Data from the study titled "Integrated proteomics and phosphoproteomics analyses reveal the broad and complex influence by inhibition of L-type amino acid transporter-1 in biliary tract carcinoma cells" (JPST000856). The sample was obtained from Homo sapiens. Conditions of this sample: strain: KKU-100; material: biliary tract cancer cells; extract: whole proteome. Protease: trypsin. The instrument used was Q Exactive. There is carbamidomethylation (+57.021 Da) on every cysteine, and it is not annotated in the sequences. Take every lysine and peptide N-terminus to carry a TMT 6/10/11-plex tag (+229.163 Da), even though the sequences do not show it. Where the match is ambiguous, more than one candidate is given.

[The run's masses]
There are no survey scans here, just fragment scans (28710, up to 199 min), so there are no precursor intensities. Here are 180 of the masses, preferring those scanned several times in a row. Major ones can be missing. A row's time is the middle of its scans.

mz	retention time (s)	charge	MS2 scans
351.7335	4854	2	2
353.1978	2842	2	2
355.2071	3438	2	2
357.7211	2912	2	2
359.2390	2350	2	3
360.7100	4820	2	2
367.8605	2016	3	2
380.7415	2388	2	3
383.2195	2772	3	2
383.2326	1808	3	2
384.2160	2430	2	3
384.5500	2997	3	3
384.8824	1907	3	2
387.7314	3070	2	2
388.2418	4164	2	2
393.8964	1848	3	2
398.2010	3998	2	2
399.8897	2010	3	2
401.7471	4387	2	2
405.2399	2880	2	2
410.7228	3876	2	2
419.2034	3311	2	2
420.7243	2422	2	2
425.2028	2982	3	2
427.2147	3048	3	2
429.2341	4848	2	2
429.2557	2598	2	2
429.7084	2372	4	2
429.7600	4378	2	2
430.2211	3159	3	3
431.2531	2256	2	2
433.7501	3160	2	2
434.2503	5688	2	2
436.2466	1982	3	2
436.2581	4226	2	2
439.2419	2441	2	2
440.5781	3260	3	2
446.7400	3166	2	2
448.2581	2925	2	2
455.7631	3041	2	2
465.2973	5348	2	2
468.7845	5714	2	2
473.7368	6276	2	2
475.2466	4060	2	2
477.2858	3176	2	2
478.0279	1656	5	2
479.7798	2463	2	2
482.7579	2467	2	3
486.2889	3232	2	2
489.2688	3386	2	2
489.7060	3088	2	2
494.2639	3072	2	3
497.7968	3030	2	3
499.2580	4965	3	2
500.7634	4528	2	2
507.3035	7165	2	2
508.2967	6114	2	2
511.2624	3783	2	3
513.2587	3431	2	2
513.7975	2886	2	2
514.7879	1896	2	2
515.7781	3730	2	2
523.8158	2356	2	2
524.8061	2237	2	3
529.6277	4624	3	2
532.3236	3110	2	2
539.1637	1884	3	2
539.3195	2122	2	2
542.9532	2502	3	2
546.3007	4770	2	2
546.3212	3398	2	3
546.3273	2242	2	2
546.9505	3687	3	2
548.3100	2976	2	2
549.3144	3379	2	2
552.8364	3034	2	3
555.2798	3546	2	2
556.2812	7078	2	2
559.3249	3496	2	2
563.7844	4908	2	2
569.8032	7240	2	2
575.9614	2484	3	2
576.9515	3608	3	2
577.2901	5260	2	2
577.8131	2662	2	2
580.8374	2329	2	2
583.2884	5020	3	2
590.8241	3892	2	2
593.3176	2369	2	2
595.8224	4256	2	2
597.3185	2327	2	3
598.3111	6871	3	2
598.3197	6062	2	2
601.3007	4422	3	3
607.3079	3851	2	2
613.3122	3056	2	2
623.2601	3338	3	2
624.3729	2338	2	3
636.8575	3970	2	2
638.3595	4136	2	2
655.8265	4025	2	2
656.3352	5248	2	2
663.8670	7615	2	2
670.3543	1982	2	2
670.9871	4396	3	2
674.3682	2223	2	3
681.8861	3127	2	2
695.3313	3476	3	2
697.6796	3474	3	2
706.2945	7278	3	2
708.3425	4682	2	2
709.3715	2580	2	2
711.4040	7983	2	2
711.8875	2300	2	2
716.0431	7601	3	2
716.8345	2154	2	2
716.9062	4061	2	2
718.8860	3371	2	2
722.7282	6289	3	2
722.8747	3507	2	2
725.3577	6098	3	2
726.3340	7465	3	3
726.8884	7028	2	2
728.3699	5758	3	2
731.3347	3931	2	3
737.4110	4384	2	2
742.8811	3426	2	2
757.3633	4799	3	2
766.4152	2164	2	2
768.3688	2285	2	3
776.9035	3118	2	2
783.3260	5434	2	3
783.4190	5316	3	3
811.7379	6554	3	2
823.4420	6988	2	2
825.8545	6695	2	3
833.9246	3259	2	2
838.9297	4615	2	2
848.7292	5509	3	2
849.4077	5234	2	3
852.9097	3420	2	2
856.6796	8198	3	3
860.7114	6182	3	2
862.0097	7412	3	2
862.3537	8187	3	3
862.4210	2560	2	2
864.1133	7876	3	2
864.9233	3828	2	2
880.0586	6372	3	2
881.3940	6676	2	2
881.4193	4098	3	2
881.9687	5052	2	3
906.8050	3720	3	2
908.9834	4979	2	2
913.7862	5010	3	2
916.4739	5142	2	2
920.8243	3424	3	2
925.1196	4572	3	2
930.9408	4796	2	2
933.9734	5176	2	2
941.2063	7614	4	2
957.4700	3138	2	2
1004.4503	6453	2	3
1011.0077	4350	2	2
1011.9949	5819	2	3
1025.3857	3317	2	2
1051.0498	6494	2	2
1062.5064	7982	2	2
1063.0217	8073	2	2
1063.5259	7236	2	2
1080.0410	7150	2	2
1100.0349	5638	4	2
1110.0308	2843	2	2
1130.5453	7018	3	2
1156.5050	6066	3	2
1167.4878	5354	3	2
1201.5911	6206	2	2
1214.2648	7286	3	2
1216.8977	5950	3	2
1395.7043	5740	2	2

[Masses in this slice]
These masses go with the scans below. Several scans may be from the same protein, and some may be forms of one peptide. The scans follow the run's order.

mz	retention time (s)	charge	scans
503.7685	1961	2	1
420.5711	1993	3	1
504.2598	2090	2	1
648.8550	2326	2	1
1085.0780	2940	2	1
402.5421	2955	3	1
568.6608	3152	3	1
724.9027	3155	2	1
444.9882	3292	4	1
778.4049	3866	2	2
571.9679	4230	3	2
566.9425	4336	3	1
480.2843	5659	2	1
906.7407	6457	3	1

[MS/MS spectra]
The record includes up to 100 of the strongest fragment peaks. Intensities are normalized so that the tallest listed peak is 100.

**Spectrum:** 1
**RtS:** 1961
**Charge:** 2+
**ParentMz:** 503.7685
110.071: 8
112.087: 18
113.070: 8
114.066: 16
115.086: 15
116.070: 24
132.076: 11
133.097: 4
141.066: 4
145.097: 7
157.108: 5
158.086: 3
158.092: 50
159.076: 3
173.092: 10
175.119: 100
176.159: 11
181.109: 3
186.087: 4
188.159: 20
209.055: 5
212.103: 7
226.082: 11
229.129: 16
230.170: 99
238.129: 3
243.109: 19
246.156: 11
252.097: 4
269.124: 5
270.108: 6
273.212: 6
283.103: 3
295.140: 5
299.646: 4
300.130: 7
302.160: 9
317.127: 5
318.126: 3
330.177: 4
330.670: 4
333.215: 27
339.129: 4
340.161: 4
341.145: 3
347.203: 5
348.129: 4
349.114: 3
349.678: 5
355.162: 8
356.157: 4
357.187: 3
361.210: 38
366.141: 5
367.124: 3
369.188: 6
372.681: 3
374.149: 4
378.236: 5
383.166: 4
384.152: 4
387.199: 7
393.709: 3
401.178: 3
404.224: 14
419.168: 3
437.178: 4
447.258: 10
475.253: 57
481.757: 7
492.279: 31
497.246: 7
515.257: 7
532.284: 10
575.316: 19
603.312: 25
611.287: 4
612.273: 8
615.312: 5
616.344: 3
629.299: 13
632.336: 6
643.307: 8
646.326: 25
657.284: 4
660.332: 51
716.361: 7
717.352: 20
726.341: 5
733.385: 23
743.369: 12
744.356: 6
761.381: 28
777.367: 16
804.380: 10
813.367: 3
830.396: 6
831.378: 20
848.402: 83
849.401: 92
Peptide call: MNQGTAR
Chance of being right: 99%
Assignments: y1 = 175.119 | cleaved tag = 230.170 | b2 = 475.253 | b4 = 660.332 | y1-NH3 = 158.092 | b1 = 361.210 | b5 = 761.381 | a1 = 333.215 | y6 = 646.326 | b3 = 603.312 | a5 = 733.385 | a3 = 575.316 | immonium R-NH3 = 112.087 | y2-NH3 = 229.129 | y4 = 404.224 | y6-NH3 = 629.299 | b5-H2O = 743.369 | y2 = 246.156 | a2 = 447.258 | y5 = 532.284 | b4-NH3 = 643.307 | int NQG = 300.130 | y4-NH3 = 387.199 | y5-NH3 = 515.257 | b5-NH3 = 744.356 | a4 = 632.336 | y1-H2O = 157.108 | y3 = 347.203 | y3-NH3 = 330.177 | int NQGT = 401.178

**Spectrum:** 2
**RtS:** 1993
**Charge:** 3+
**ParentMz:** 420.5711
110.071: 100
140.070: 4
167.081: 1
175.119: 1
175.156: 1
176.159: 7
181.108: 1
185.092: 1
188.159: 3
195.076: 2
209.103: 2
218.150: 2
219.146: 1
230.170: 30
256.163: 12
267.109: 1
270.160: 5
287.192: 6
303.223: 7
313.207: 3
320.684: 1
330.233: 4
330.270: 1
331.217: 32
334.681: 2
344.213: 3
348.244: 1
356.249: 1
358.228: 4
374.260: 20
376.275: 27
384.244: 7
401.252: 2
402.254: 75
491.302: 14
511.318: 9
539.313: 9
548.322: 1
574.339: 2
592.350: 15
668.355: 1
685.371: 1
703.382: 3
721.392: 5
Peptide call: TAHETDK
Chance of being right: 99%
Assignments: immonium H = 110.071 | b2 = 402.254 | b1 = 331.217 | cleaved tag = 230.170 | y1 = 376.275 | a2 = 374.260 | y3 = 592.350 | y2 = 491.302 | b3 = 539.313 | a3 = 511.318 | a1 = 303.223 | b2-H2O = 384.244 | b3++ = 270.160 | y4 = 721.392 | y4-H2O = 703.382 | b4++ = 334.681 | int AH = 209.103 | y3-H2O = 574.339 | int AH-CO = 181.108 | b4 = 668.355 | int HE = 267.109

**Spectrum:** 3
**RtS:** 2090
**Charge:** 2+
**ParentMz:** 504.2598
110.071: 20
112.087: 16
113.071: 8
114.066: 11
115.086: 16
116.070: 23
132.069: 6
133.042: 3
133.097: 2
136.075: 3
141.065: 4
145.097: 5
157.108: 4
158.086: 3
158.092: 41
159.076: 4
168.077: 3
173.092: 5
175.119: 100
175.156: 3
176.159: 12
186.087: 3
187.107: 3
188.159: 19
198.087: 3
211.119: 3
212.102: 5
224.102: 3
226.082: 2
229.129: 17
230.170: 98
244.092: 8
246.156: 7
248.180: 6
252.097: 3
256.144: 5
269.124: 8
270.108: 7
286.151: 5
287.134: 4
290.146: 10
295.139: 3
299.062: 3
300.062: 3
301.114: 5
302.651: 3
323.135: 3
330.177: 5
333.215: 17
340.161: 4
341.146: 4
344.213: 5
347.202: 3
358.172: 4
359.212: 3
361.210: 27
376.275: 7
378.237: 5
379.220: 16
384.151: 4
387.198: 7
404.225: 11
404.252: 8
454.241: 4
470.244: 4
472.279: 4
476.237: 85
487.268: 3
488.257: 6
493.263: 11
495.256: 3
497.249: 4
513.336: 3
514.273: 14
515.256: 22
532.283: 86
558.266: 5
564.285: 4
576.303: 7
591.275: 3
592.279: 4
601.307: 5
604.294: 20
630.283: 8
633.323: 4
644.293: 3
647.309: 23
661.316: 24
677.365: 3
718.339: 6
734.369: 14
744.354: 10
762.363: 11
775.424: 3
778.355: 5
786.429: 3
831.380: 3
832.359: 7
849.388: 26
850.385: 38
Relative to scan 1, the neutral mass is about 0.98 Da heavier. Shared peaks include scan 1's b1, y1, y2, y3, y4 and y5. Moved by the same mass: scan 1's b2 to 476.237, b3 to 604.294, b4 to 661.316, b5 to 762.363, y6 to 647.309.
Peptide call: MN[+0.9840]QGTAR
Chance of being right: 99%
Assignments: y1 = 175.119 | cleaved tag = 230.170 | y5 = 532.283 | b2 = 476.237 | y1-NH3 = 158.092 | b1 = 361.210 | b4 = 661.316 | y6 = 647.309 | y5-NH3 = 515.256 | b3 = 604.294 | y2-NH3 = 229.129 | a1 = 333.215 | immonium R-NH3 = 112.087 | y5-H2O = 514.273 | a5 = 734.369 | b5 = 762.363 | y4 = 404.225 | b5-H2O = 744.354 | y6-NH3 = 630.283 | int QGT-H2O = 269.124 | int N[+0.9840]Q = 244.092 | y2 = 246.156 | y4-NH3 = 387.198 | a3 = 576.303 | y3-NH3 = 330.177 | int TA-CO = 145.097 | int TA = 173.092 | int N[+0.9840]QG = 301.114 | int QGT = 287.134 | int GT-H2O = 141.065 | int GT = 159.076 | y1-H2O = 157.108 | int QGTA = 358.172 | a4 = 633.323 | y3 = 347.202 | int QG = 186.087 | b4-NH3 = 644.293 | p-H2O++ = 495.256

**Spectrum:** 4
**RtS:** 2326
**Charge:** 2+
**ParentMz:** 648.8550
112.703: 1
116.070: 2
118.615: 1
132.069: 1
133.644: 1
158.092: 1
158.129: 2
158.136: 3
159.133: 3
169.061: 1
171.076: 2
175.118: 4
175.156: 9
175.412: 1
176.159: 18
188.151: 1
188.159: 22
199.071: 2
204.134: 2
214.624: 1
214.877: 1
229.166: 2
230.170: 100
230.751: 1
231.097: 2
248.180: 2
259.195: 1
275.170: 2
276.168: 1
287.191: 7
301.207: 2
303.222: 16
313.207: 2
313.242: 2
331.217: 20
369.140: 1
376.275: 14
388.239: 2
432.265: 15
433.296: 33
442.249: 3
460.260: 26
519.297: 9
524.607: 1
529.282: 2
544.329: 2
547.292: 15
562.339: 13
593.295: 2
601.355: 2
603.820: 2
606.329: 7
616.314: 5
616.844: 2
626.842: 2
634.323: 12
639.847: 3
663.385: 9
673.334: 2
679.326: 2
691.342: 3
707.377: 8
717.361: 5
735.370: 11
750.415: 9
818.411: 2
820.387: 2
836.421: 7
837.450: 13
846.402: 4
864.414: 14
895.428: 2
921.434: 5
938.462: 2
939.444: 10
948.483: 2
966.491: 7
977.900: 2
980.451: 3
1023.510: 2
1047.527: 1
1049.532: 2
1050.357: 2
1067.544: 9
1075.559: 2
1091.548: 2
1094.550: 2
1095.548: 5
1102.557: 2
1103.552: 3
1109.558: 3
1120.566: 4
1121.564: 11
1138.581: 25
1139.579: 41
Peptide call: TESSTEGK
Chance of being right: 99%
Assignments: cleaved tag = 230.170 | y2 = 433.296 | b2 = 460.260 | b1 = 331.217 | a1 = 303.222 | b3 = 547.292 | a2 = 432.265 | y1 = 376.275 | b6 = 864.414 | y3 = 562.339 | y6 = 837.450 | b4 = 634.323 | b5 = 735.370 | y4 = 663.385 | a3 = 519.297 | y5 = 750.415 | a5 = 707.377 | y7 = 966.491 | a4 = 606.329 | a6 = 836.421 | b7 = 921.434 | b5-H2O = 717.361 | b4-H2O = 616.314 | b6-H2O = 846.402 | b2-H2O = 442.249 | p-H2O++ = 639.847 | y3-H2O = 544.329 | y7-H2O = 948.483 | int TE = 231.097 | b3-H2O = 529.282

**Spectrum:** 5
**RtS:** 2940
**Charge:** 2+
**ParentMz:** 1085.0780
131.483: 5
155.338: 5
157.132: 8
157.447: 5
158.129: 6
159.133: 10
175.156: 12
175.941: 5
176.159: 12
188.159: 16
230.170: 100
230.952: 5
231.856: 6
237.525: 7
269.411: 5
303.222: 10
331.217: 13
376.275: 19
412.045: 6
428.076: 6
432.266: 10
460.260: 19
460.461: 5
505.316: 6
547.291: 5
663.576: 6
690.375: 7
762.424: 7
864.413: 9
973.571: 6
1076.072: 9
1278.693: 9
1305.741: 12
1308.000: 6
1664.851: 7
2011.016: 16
Relative to scan 4, this peptide measures about 872.45 Da heavier. The peaks in common include that scan's b1, b2, b3, b6 and y1. Shifted by that mass: scan 4's y2 to 1305.741 (y7 here).
Peptide call: TESSTEGKEQEEK
Chance of being right: 99%
Assignments: cleaved tag = 230.170 | y1 = 376.275 | b2 = 460.260 | b1 = 331.217 | y7 = 1305.741 | a2 = 432.266 | a1 = 303.222 | p-H2O++ = 1076.072 | b6 = 864.413 | b8 = 1278.693 | y4 = 762.424 | y2 = 505.316 | b3 = 547.291

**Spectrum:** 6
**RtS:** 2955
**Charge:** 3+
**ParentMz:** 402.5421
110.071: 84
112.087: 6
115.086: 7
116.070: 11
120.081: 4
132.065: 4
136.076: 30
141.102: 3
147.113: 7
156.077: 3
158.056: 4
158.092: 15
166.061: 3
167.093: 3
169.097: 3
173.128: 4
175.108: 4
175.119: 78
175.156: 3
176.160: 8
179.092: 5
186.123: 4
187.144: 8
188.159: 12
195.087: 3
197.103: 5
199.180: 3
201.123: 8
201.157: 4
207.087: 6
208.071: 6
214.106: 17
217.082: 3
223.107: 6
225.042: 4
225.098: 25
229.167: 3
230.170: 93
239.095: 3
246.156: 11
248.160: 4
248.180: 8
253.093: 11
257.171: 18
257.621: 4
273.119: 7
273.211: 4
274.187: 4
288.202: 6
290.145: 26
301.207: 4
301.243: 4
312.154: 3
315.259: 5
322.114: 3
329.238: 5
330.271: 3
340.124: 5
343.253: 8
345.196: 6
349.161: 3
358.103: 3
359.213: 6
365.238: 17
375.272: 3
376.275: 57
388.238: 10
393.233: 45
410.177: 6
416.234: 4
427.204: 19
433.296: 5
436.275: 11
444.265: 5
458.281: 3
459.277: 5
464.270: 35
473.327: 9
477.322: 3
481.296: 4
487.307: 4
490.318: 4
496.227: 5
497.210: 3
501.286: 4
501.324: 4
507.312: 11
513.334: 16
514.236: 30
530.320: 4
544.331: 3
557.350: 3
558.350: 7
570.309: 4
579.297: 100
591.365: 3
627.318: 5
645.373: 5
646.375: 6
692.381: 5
Peptide call: YADLSHN[+0.9840]R
Chance of being right: 99%
Assignments: b3 = 579.297 | cleaved tag = 230.170 | immonium H = 110.071 | y1 = 175.119 | b1 = 393.233 | b2 = 464.270 | immonium Y = 136.076 | y4 = 514.236 | y2 = 290.145 | int SH = 225.098 | y3 = 427.204 | y3++ = 214.106 | a1 = 365.238 | y1-NH3 = 158.092 | a2 = 436.275 | int HN[+0.9840] = 253.093 | int LS = 201.123 | y2-NH3 = 273.119 | int SH-H2O = 207.087 | immonium R-NH3 = 112.087 | y3-NH3 = 410.177 | int SH-CO = 197.103 | y5 = 627.318 | y4-H2O = 496.227 | int SHN[+0.9840] = 340.124 | b4 = 692.381 | y4++ = 257.621 | int LS-CO = 173.128 | int SHN[+0.9840]-H2O = 322.114 | y4-NH3 = 497.210

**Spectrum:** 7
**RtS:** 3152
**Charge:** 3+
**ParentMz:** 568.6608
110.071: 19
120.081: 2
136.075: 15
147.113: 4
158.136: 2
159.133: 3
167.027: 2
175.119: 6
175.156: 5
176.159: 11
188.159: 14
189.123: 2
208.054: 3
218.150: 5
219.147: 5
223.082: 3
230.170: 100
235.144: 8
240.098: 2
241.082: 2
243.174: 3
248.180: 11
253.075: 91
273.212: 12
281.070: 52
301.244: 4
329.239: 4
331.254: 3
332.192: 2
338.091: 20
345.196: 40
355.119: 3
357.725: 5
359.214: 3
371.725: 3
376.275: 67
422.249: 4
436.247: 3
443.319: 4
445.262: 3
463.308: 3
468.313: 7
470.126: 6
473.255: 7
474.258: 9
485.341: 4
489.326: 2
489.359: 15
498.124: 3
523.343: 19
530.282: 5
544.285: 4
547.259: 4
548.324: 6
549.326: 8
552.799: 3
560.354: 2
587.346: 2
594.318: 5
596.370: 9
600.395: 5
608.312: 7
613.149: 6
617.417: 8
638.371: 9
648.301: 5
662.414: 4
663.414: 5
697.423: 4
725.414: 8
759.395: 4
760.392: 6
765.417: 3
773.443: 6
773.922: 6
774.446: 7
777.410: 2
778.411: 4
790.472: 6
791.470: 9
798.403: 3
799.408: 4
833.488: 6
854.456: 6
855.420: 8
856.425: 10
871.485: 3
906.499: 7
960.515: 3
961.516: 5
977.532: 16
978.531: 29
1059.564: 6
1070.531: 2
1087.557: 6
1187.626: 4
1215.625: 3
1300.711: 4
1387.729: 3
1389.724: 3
Peptide call: VRQEESEQIK
Chance of being right: 99%
Assignments: cleaved tag = 230.170 | y1 = 376.275 | y2 = 489.359 | b3-NH3 = 596.370 | y3 = 617.417 | b4-NH3 = 725.414 | b2-NH3 = 468.313 | b8++ = 608.312 | y6-NH3++ = 473.255 | b7 = 1087.557 | a7 = 1059.564 | y5 = 833.488 | b5-NH3 = 854.456 | y3-NH3 = 600.395 | b7++ = 544.285 | a1 = 301.244 | b2 = 485.341 | b1 = 329.239 | a8 = 1187.626 | b4++ = 371.725 | b8 = 1215.625 | b2++ = 243.174 | b5++ = 436.247 | b5 = 871.485 | b7-NH3 = 1070.531

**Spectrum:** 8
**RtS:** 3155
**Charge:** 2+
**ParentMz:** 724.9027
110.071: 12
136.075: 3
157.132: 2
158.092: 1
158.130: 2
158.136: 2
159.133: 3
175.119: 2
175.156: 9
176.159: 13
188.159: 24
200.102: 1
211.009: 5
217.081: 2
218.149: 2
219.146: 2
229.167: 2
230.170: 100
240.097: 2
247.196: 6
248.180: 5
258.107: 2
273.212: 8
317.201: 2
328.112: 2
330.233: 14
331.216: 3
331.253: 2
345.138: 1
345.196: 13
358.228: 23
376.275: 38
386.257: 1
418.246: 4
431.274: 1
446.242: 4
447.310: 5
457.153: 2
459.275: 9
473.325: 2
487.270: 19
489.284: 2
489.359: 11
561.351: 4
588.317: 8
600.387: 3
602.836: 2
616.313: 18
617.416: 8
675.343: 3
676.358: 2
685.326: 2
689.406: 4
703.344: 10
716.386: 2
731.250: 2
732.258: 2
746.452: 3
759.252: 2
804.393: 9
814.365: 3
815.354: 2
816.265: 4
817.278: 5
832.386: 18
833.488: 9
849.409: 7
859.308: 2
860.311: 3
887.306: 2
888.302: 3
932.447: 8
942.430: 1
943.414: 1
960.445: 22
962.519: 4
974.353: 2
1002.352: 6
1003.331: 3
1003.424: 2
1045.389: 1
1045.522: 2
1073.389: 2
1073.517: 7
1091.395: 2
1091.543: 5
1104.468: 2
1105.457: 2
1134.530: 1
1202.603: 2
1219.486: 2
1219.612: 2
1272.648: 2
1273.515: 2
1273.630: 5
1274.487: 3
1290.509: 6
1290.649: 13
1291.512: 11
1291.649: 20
Compared with scan 7, the neutral mass is about 255.17 Da lighter. The peaks in common include scan 7's y1, y2, y3 and y5. Shifted by that mass: scan 7's b5 to 616.313 (b3 here), b7 to 832.386 (b5 here), b8 to 960.445 (b6 here).
Peptide call: QEESEQIK
Chance of being right: 99%
Assignments: cleaved tag = 230.170 | y1 = 376.275 | b1 = 358.228 | b6 = 960.445 | b2 = 487.270 | b3 = 616.313 | b5 = 832.386 | a1 = 330.233 | y2 = 489.359 | b4 = 703.344 | a2 = 459.275 | a5 = 804.393 | y5 = 833.488 | y3 = 617.416 | a3 = 588.317 | a6 = 932.447 | y4 = 746.452 | y3-NH3 = 600.387 | b5-NH3 = 815.354 | p-NH3++ = 716.386 | int SEQ = 345.138 | b6-NH3 = 943.414 | b6-H2O = 942.430

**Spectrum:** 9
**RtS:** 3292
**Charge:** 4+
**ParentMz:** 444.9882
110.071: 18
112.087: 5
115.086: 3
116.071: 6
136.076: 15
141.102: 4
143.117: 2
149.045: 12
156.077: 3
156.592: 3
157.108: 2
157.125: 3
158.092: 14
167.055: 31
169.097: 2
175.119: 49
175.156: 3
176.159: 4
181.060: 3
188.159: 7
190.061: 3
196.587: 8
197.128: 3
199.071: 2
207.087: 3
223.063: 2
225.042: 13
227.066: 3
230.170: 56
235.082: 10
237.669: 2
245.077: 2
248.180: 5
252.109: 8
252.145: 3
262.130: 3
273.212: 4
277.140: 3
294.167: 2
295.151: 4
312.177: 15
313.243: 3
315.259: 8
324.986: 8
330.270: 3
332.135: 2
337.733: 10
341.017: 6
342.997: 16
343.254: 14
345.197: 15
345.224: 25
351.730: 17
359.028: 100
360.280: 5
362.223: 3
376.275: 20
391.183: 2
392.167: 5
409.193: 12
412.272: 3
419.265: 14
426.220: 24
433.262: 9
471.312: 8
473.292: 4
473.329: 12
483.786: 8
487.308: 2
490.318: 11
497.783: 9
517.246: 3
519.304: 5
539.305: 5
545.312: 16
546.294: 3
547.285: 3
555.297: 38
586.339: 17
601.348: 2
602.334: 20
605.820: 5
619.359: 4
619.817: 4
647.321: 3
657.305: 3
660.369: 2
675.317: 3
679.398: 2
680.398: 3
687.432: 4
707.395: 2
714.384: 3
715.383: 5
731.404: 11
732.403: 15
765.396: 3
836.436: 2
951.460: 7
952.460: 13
Peptide call: N[+0.9840]KYEDEINHR
Chance of being right: 99%
Assignments: cleaved tag = 230.170 | y1 = 175.119 | b5++ = 555.297 | y3 = 426.220 | immonium H = 110.071 | b2++ = 351.730 | immonium Y = 136.076 | b1 = 345.197 | y2 = 312.177 | y1-NH3 = 158.092 | y3-NH3 = 409.193 | b3++ = 433.262 | b4++ = 497.783 | y4 = 539.305 | immonium R-NH3 = 112.087 | b6++ = 619.817 | y2-NH3 = 295.151 | int KYED = 765.396 | y2++ = 156.592 | b5-H2O++ = 546.294 | y1-H2O = 157.108 | y2-H2O = 294.167

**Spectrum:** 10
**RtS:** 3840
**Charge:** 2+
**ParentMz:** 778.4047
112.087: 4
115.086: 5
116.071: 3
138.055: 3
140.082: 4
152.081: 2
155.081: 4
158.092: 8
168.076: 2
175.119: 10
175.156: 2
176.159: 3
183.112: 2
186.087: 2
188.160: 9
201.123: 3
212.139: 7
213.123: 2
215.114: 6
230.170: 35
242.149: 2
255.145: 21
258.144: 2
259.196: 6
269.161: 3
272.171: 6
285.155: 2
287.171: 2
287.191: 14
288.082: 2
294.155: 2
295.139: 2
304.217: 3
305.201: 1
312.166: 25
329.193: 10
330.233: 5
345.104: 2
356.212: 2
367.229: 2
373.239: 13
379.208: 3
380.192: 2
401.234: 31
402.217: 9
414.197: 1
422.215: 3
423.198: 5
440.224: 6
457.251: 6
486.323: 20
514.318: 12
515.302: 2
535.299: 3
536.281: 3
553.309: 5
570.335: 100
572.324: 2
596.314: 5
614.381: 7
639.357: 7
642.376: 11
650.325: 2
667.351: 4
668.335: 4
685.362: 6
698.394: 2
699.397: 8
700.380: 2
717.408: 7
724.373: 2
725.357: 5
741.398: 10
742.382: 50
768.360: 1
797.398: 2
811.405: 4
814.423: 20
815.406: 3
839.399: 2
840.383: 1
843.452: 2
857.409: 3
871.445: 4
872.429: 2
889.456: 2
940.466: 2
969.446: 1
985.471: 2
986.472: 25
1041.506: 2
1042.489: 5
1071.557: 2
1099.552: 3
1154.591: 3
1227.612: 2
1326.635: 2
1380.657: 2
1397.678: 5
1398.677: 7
Peptide call: GNLGAGN[+0.9840]GN[+0.9840]LQGPR
Chance of being right: 99%
Assignments: y5 = 570.335 | y7 = 742.382 | cleaved tag = 230.170 | b2 = 401.234 | y3-NH3 = 312.166 | b9 = 986.472 | y2-NH3 = 255.145 | b7 = 814.423 | a3 = 486.323 | b1 = 287.191 | a2 = 373.239 | b3 = 514.318 | b5 = 642.376 | y1 = 175.119 | y3 = 329.193 | b6 = 699.397 | y1-NH3 = 158.092 | a5 = 614.381 | y4-NH3 = 440.224 | a1 = 259.196 | y6 = 685.362 | y2 = 272.171 | y4 = 457.251 | y5-NH3 = 553.309 | y11 = 1042.489 | y7-NH3 = 725.357 | immonium R-NH3 = 112.087 | int GP = 155.081 | b8 = 871.445 | y6-NH3 = 668.335 | y8 = 857.409 | b10 = 1099.552 | a10 = 1071.557 | int LQ = 242.149 | int GN[+0.9840]GN[+0.9840] = 345.104 | int NLG = 285.155 | b11 = 1227.612 | a8 = 843.452 | int N[+0.9840]GN[+0.9840] = 288.082 | y10 = 985.471 | b7-NH3 = 797.398 | int QG = 186.087 | int GN[+0.9840]LQ = 414.197 | b9-NH3 = 969.446 | y8-NH3 = 840.383

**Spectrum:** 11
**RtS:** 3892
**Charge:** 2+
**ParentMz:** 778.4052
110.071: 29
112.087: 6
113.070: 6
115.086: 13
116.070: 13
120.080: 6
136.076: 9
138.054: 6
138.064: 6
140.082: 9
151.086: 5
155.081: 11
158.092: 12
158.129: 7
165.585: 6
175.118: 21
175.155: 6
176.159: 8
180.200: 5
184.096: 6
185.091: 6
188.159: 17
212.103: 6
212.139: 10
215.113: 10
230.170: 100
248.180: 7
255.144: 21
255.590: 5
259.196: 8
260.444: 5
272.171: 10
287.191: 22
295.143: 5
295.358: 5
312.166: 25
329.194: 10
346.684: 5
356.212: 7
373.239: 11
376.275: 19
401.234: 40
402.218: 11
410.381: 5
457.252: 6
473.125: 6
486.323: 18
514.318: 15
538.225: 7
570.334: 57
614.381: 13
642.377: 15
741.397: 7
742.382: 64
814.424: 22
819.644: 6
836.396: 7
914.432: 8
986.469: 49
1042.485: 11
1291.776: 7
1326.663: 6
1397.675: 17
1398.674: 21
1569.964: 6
Same precursor as scan 10. The peaks in common include that scan's b9, y1, y2, y3, y4, y5, y7 and y11.
Peptide call: GNLGAGN[+0.9840]GN[+0.9840]LQGPR
Chance of being right: 99%
Assignments: cleaved tag = 230.170 | y7 = 742.382 | y5 = 570.334 | b9 = 986.469 | b2 = 401.234 | y3-NH3 = 312.166 | b7 = 814.424 | b1 = 287.191 | y2-NH3 = 255.144 | y1 = 175.118 | a3 = 486.323 | b5 = 642.377 | b3 = 514.318 | a5 = 614.381 | y1-NH3 = 158.092 | int GP = 155.081 | a2 = 373.239 | y11 = 1042.485 | y2 = 272.171 | y3 = 329.194 | a1 = 259.196 | y9 = 914.432 | y4 = 457.252 | immonium R-NH3 = 112.087

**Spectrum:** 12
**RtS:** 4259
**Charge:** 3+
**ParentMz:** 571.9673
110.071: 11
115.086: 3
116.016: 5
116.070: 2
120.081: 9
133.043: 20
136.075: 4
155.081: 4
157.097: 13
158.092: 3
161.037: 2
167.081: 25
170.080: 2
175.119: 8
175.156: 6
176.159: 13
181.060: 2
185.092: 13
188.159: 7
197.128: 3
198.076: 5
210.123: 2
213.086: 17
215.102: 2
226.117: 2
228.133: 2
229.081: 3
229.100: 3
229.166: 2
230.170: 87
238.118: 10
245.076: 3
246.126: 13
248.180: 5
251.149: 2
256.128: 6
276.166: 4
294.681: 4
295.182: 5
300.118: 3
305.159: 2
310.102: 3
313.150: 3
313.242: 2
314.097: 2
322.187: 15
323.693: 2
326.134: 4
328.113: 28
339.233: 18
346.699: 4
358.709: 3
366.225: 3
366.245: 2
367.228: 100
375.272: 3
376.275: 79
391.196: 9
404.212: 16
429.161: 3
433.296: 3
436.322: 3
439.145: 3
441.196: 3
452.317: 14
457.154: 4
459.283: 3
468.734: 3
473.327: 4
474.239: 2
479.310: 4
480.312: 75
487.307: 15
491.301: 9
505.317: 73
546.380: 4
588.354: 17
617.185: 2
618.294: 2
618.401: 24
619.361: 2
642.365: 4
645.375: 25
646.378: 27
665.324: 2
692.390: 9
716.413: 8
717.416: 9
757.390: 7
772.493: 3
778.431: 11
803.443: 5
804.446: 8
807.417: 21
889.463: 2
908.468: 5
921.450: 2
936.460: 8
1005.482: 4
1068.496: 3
Peptide call: HLPDN[+0.9840]ECIEK
Chance of being right: 99%
Assignments: b1 = 367.228 | cleaved tag = 230.170 | y1 = 376.275 | b2 = 480.312 | y2 = 505.317 | int PDN[+0.9840] = 328.113 | y3 = 618.401 | b5 = 807.417 | immonium C(cam) = 133.043 | a1 = 339.233 | int PD = 213.086 | b5++ = 404.212 | y2-H2O = 487.307 | a2 = 452.317 | int PD-CO = 185.092 | y4 = 778.431 | immonium H = 110.071 | b4 = 692.390 | b6 = 936.460 | a6 = 908.468 | b4++ = 346.699 | int PDN[+0.9840]E = 457.154 | y6-NH3 = 1005.482 | b6++ = 468.734 | int LPDN[+0.9840] = 441.196 | int N[+0.9840]E = 245.076 | y9-H2O++ = 665.324 | y5-H2O = 889.463 | int PDN[+0.9840]EC = 617.185

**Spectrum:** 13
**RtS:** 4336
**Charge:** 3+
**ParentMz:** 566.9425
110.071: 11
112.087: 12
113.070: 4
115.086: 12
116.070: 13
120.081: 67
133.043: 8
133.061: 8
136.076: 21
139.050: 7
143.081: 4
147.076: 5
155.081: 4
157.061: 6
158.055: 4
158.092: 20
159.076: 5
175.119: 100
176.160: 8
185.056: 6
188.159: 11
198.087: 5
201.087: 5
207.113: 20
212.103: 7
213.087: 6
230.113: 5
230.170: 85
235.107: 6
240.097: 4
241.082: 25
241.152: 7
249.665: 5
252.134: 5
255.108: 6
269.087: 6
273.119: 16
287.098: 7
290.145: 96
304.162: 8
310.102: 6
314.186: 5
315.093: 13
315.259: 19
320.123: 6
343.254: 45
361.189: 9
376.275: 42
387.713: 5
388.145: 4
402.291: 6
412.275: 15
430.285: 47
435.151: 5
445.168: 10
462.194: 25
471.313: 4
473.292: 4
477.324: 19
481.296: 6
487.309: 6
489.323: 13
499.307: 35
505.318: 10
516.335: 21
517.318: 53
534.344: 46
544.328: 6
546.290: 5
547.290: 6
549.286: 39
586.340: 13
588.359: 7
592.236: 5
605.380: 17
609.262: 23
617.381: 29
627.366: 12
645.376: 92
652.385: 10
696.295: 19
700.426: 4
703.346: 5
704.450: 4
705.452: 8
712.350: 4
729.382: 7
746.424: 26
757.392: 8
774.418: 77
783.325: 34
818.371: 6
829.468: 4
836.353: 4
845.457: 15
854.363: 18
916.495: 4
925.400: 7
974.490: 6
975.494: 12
Peptide call: LSSQEAASSFGDDR
Chance of being right: 99%
Assignments: y1 = 175.119 | y2 = 290.145 | b4 = 645.376 | cleaved tag = 230.170 | b5 = 774.418 | immonium F = 120.081 | b3 = 517.318 | b2 = 430.285 | b1 = 343.254 | b3-H2O = 499.307 | y7 = 783.325 | a4 = 617.381 | a5 = 746.424 | y4 = 462.194 | y5 = 609.262 | int SF-CO = 207.113 | y1-NH3 = 158.092 | y6 = 696.295 | a1 = 315.259 | y8 = 854.363 | y2-NH3 = 273.119 | b6 = 845.457 | b2-H2O = 412.275 | a3 = 489.323 | b4-H2O = 627.366 | int AA-CO = 115.086 | immonium R-NH3 = 112.087 | y4-NH3 = 445.168 | b5-NH3 = 757.392 | y9 = 925.400 | int AAS-H2O = 212.103 | a2 = 402.291 | int SF = 235.107 | int FGD = 320.123 | int EA = 201.087 | int AAS = 230.113 | int FGDD = 435.151 | y5-NH3 = 592.236 | int AS = 159.076 | y8-H2O = 836.353 | y3-NH3 = 388.145 | b7 = 916.495 | int AA = 143.081

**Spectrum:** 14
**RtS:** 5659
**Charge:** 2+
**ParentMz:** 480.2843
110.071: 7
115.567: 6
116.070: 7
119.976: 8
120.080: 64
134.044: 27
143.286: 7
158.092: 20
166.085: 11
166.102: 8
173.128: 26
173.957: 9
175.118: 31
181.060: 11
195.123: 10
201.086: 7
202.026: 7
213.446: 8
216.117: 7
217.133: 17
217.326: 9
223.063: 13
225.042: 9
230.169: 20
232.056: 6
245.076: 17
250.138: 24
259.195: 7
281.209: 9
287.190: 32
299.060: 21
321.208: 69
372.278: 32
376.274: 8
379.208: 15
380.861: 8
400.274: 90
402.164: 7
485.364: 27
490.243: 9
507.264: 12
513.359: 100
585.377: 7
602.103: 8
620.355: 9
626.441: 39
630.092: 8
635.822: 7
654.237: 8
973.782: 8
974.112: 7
Peptide call: GLILAED
Chance of being right: 85%
Assignments: b3 = 513.359 | b2 = 400.274 | b4 = 626.441 | a2 = 372.278 | b1 = 287.190 | y1 = 134.044 | a3 = 485.364 | cleaved tag = 230.169 | y2-H2O = 245.076 | a1 = 259.195

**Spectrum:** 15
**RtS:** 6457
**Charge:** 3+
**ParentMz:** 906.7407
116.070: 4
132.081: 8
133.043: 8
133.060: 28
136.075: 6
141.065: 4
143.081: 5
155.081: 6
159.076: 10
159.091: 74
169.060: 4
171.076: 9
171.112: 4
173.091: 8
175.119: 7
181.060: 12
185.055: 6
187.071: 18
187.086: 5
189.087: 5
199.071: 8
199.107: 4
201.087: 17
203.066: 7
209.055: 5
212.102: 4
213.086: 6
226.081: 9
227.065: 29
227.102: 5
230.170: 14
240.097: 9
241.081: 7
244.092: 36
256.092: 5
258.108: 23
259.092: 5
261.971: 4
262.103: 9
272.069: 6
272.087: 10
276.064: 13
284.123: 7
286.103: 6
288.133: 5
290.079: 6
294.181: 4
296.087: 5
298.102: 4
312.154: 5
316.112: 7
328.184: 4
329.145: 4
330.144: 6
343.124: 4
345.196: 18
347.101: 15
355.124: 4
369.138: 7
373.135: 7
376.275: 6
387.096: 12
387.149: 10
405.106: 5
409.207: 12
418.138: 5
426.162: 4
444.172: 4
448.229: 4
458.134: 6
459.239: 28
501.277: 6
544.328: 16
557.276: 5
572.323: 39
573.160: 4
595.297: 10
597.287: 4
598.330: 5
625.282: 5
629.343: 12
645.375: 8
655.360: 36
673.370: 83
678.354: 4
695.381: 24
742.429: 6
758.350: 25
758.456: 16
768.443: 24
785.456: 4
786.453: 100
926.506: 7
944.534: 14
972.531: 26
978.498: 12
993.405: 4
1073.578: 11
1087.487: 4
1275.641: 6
Peptide call: unassigned

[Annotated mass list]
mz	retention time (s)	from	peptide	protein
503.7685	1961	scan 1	MNQGTAR	MATR3
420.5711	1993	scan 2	TAHETDK	CBX1
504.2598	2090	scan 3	MN[+0.9840]QGTAR	MATR3
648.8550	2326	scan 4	TESSTEGK	MATR3
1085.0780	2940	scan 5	TESSTEGKEQEEK	MATR3
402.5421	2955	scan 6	YADLSHN[+0.9840]R	RARS1
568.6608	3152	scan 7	VRQEESEQIK	KRT7 (or a close relative)
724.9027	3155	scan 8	QEESEQIK	KRT7 (or a close relative)
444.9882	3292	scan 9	N[+0.9840]KYEDEINHR	KRT7 (or a close relative)
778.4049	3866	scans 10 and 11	GNLGAGN[+0.9840]GN[+0.9840]LQGPR	MATR3
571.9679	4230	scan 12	HLPDN[+0.9840]ECIEK	RARS1
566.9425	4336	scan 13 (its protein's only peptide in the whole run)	LSSQEAASSFGDDR	PCCA (rests on one peptide)
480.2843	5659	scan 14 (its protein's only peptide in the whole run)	GLILAED	NUSAP1 (rests on one peptide)
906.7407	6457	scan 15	unlabelled	-

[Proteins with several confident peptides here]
- Scans 1, 3, 4, 5, 10 and 11: 4 peptides of Matrin-3 (MATR3, P43243). These scans cover residues 45-51, 374-387 and 618-630 of its 847 residues.
- Scans 6 and 12: 2 peptides of Arginine--tRNA ligase, cytoplasmic (RARS1, P54136). These scans cover residues 144-153 and 505-512 of its 660 residues.
- Scans 7, 8 and 9: 3 peptides of Keratin, type II cytoskeletal 7 (KRT7, P08729). These scans cover residues 87-96 and 178-187 of its 469 residues.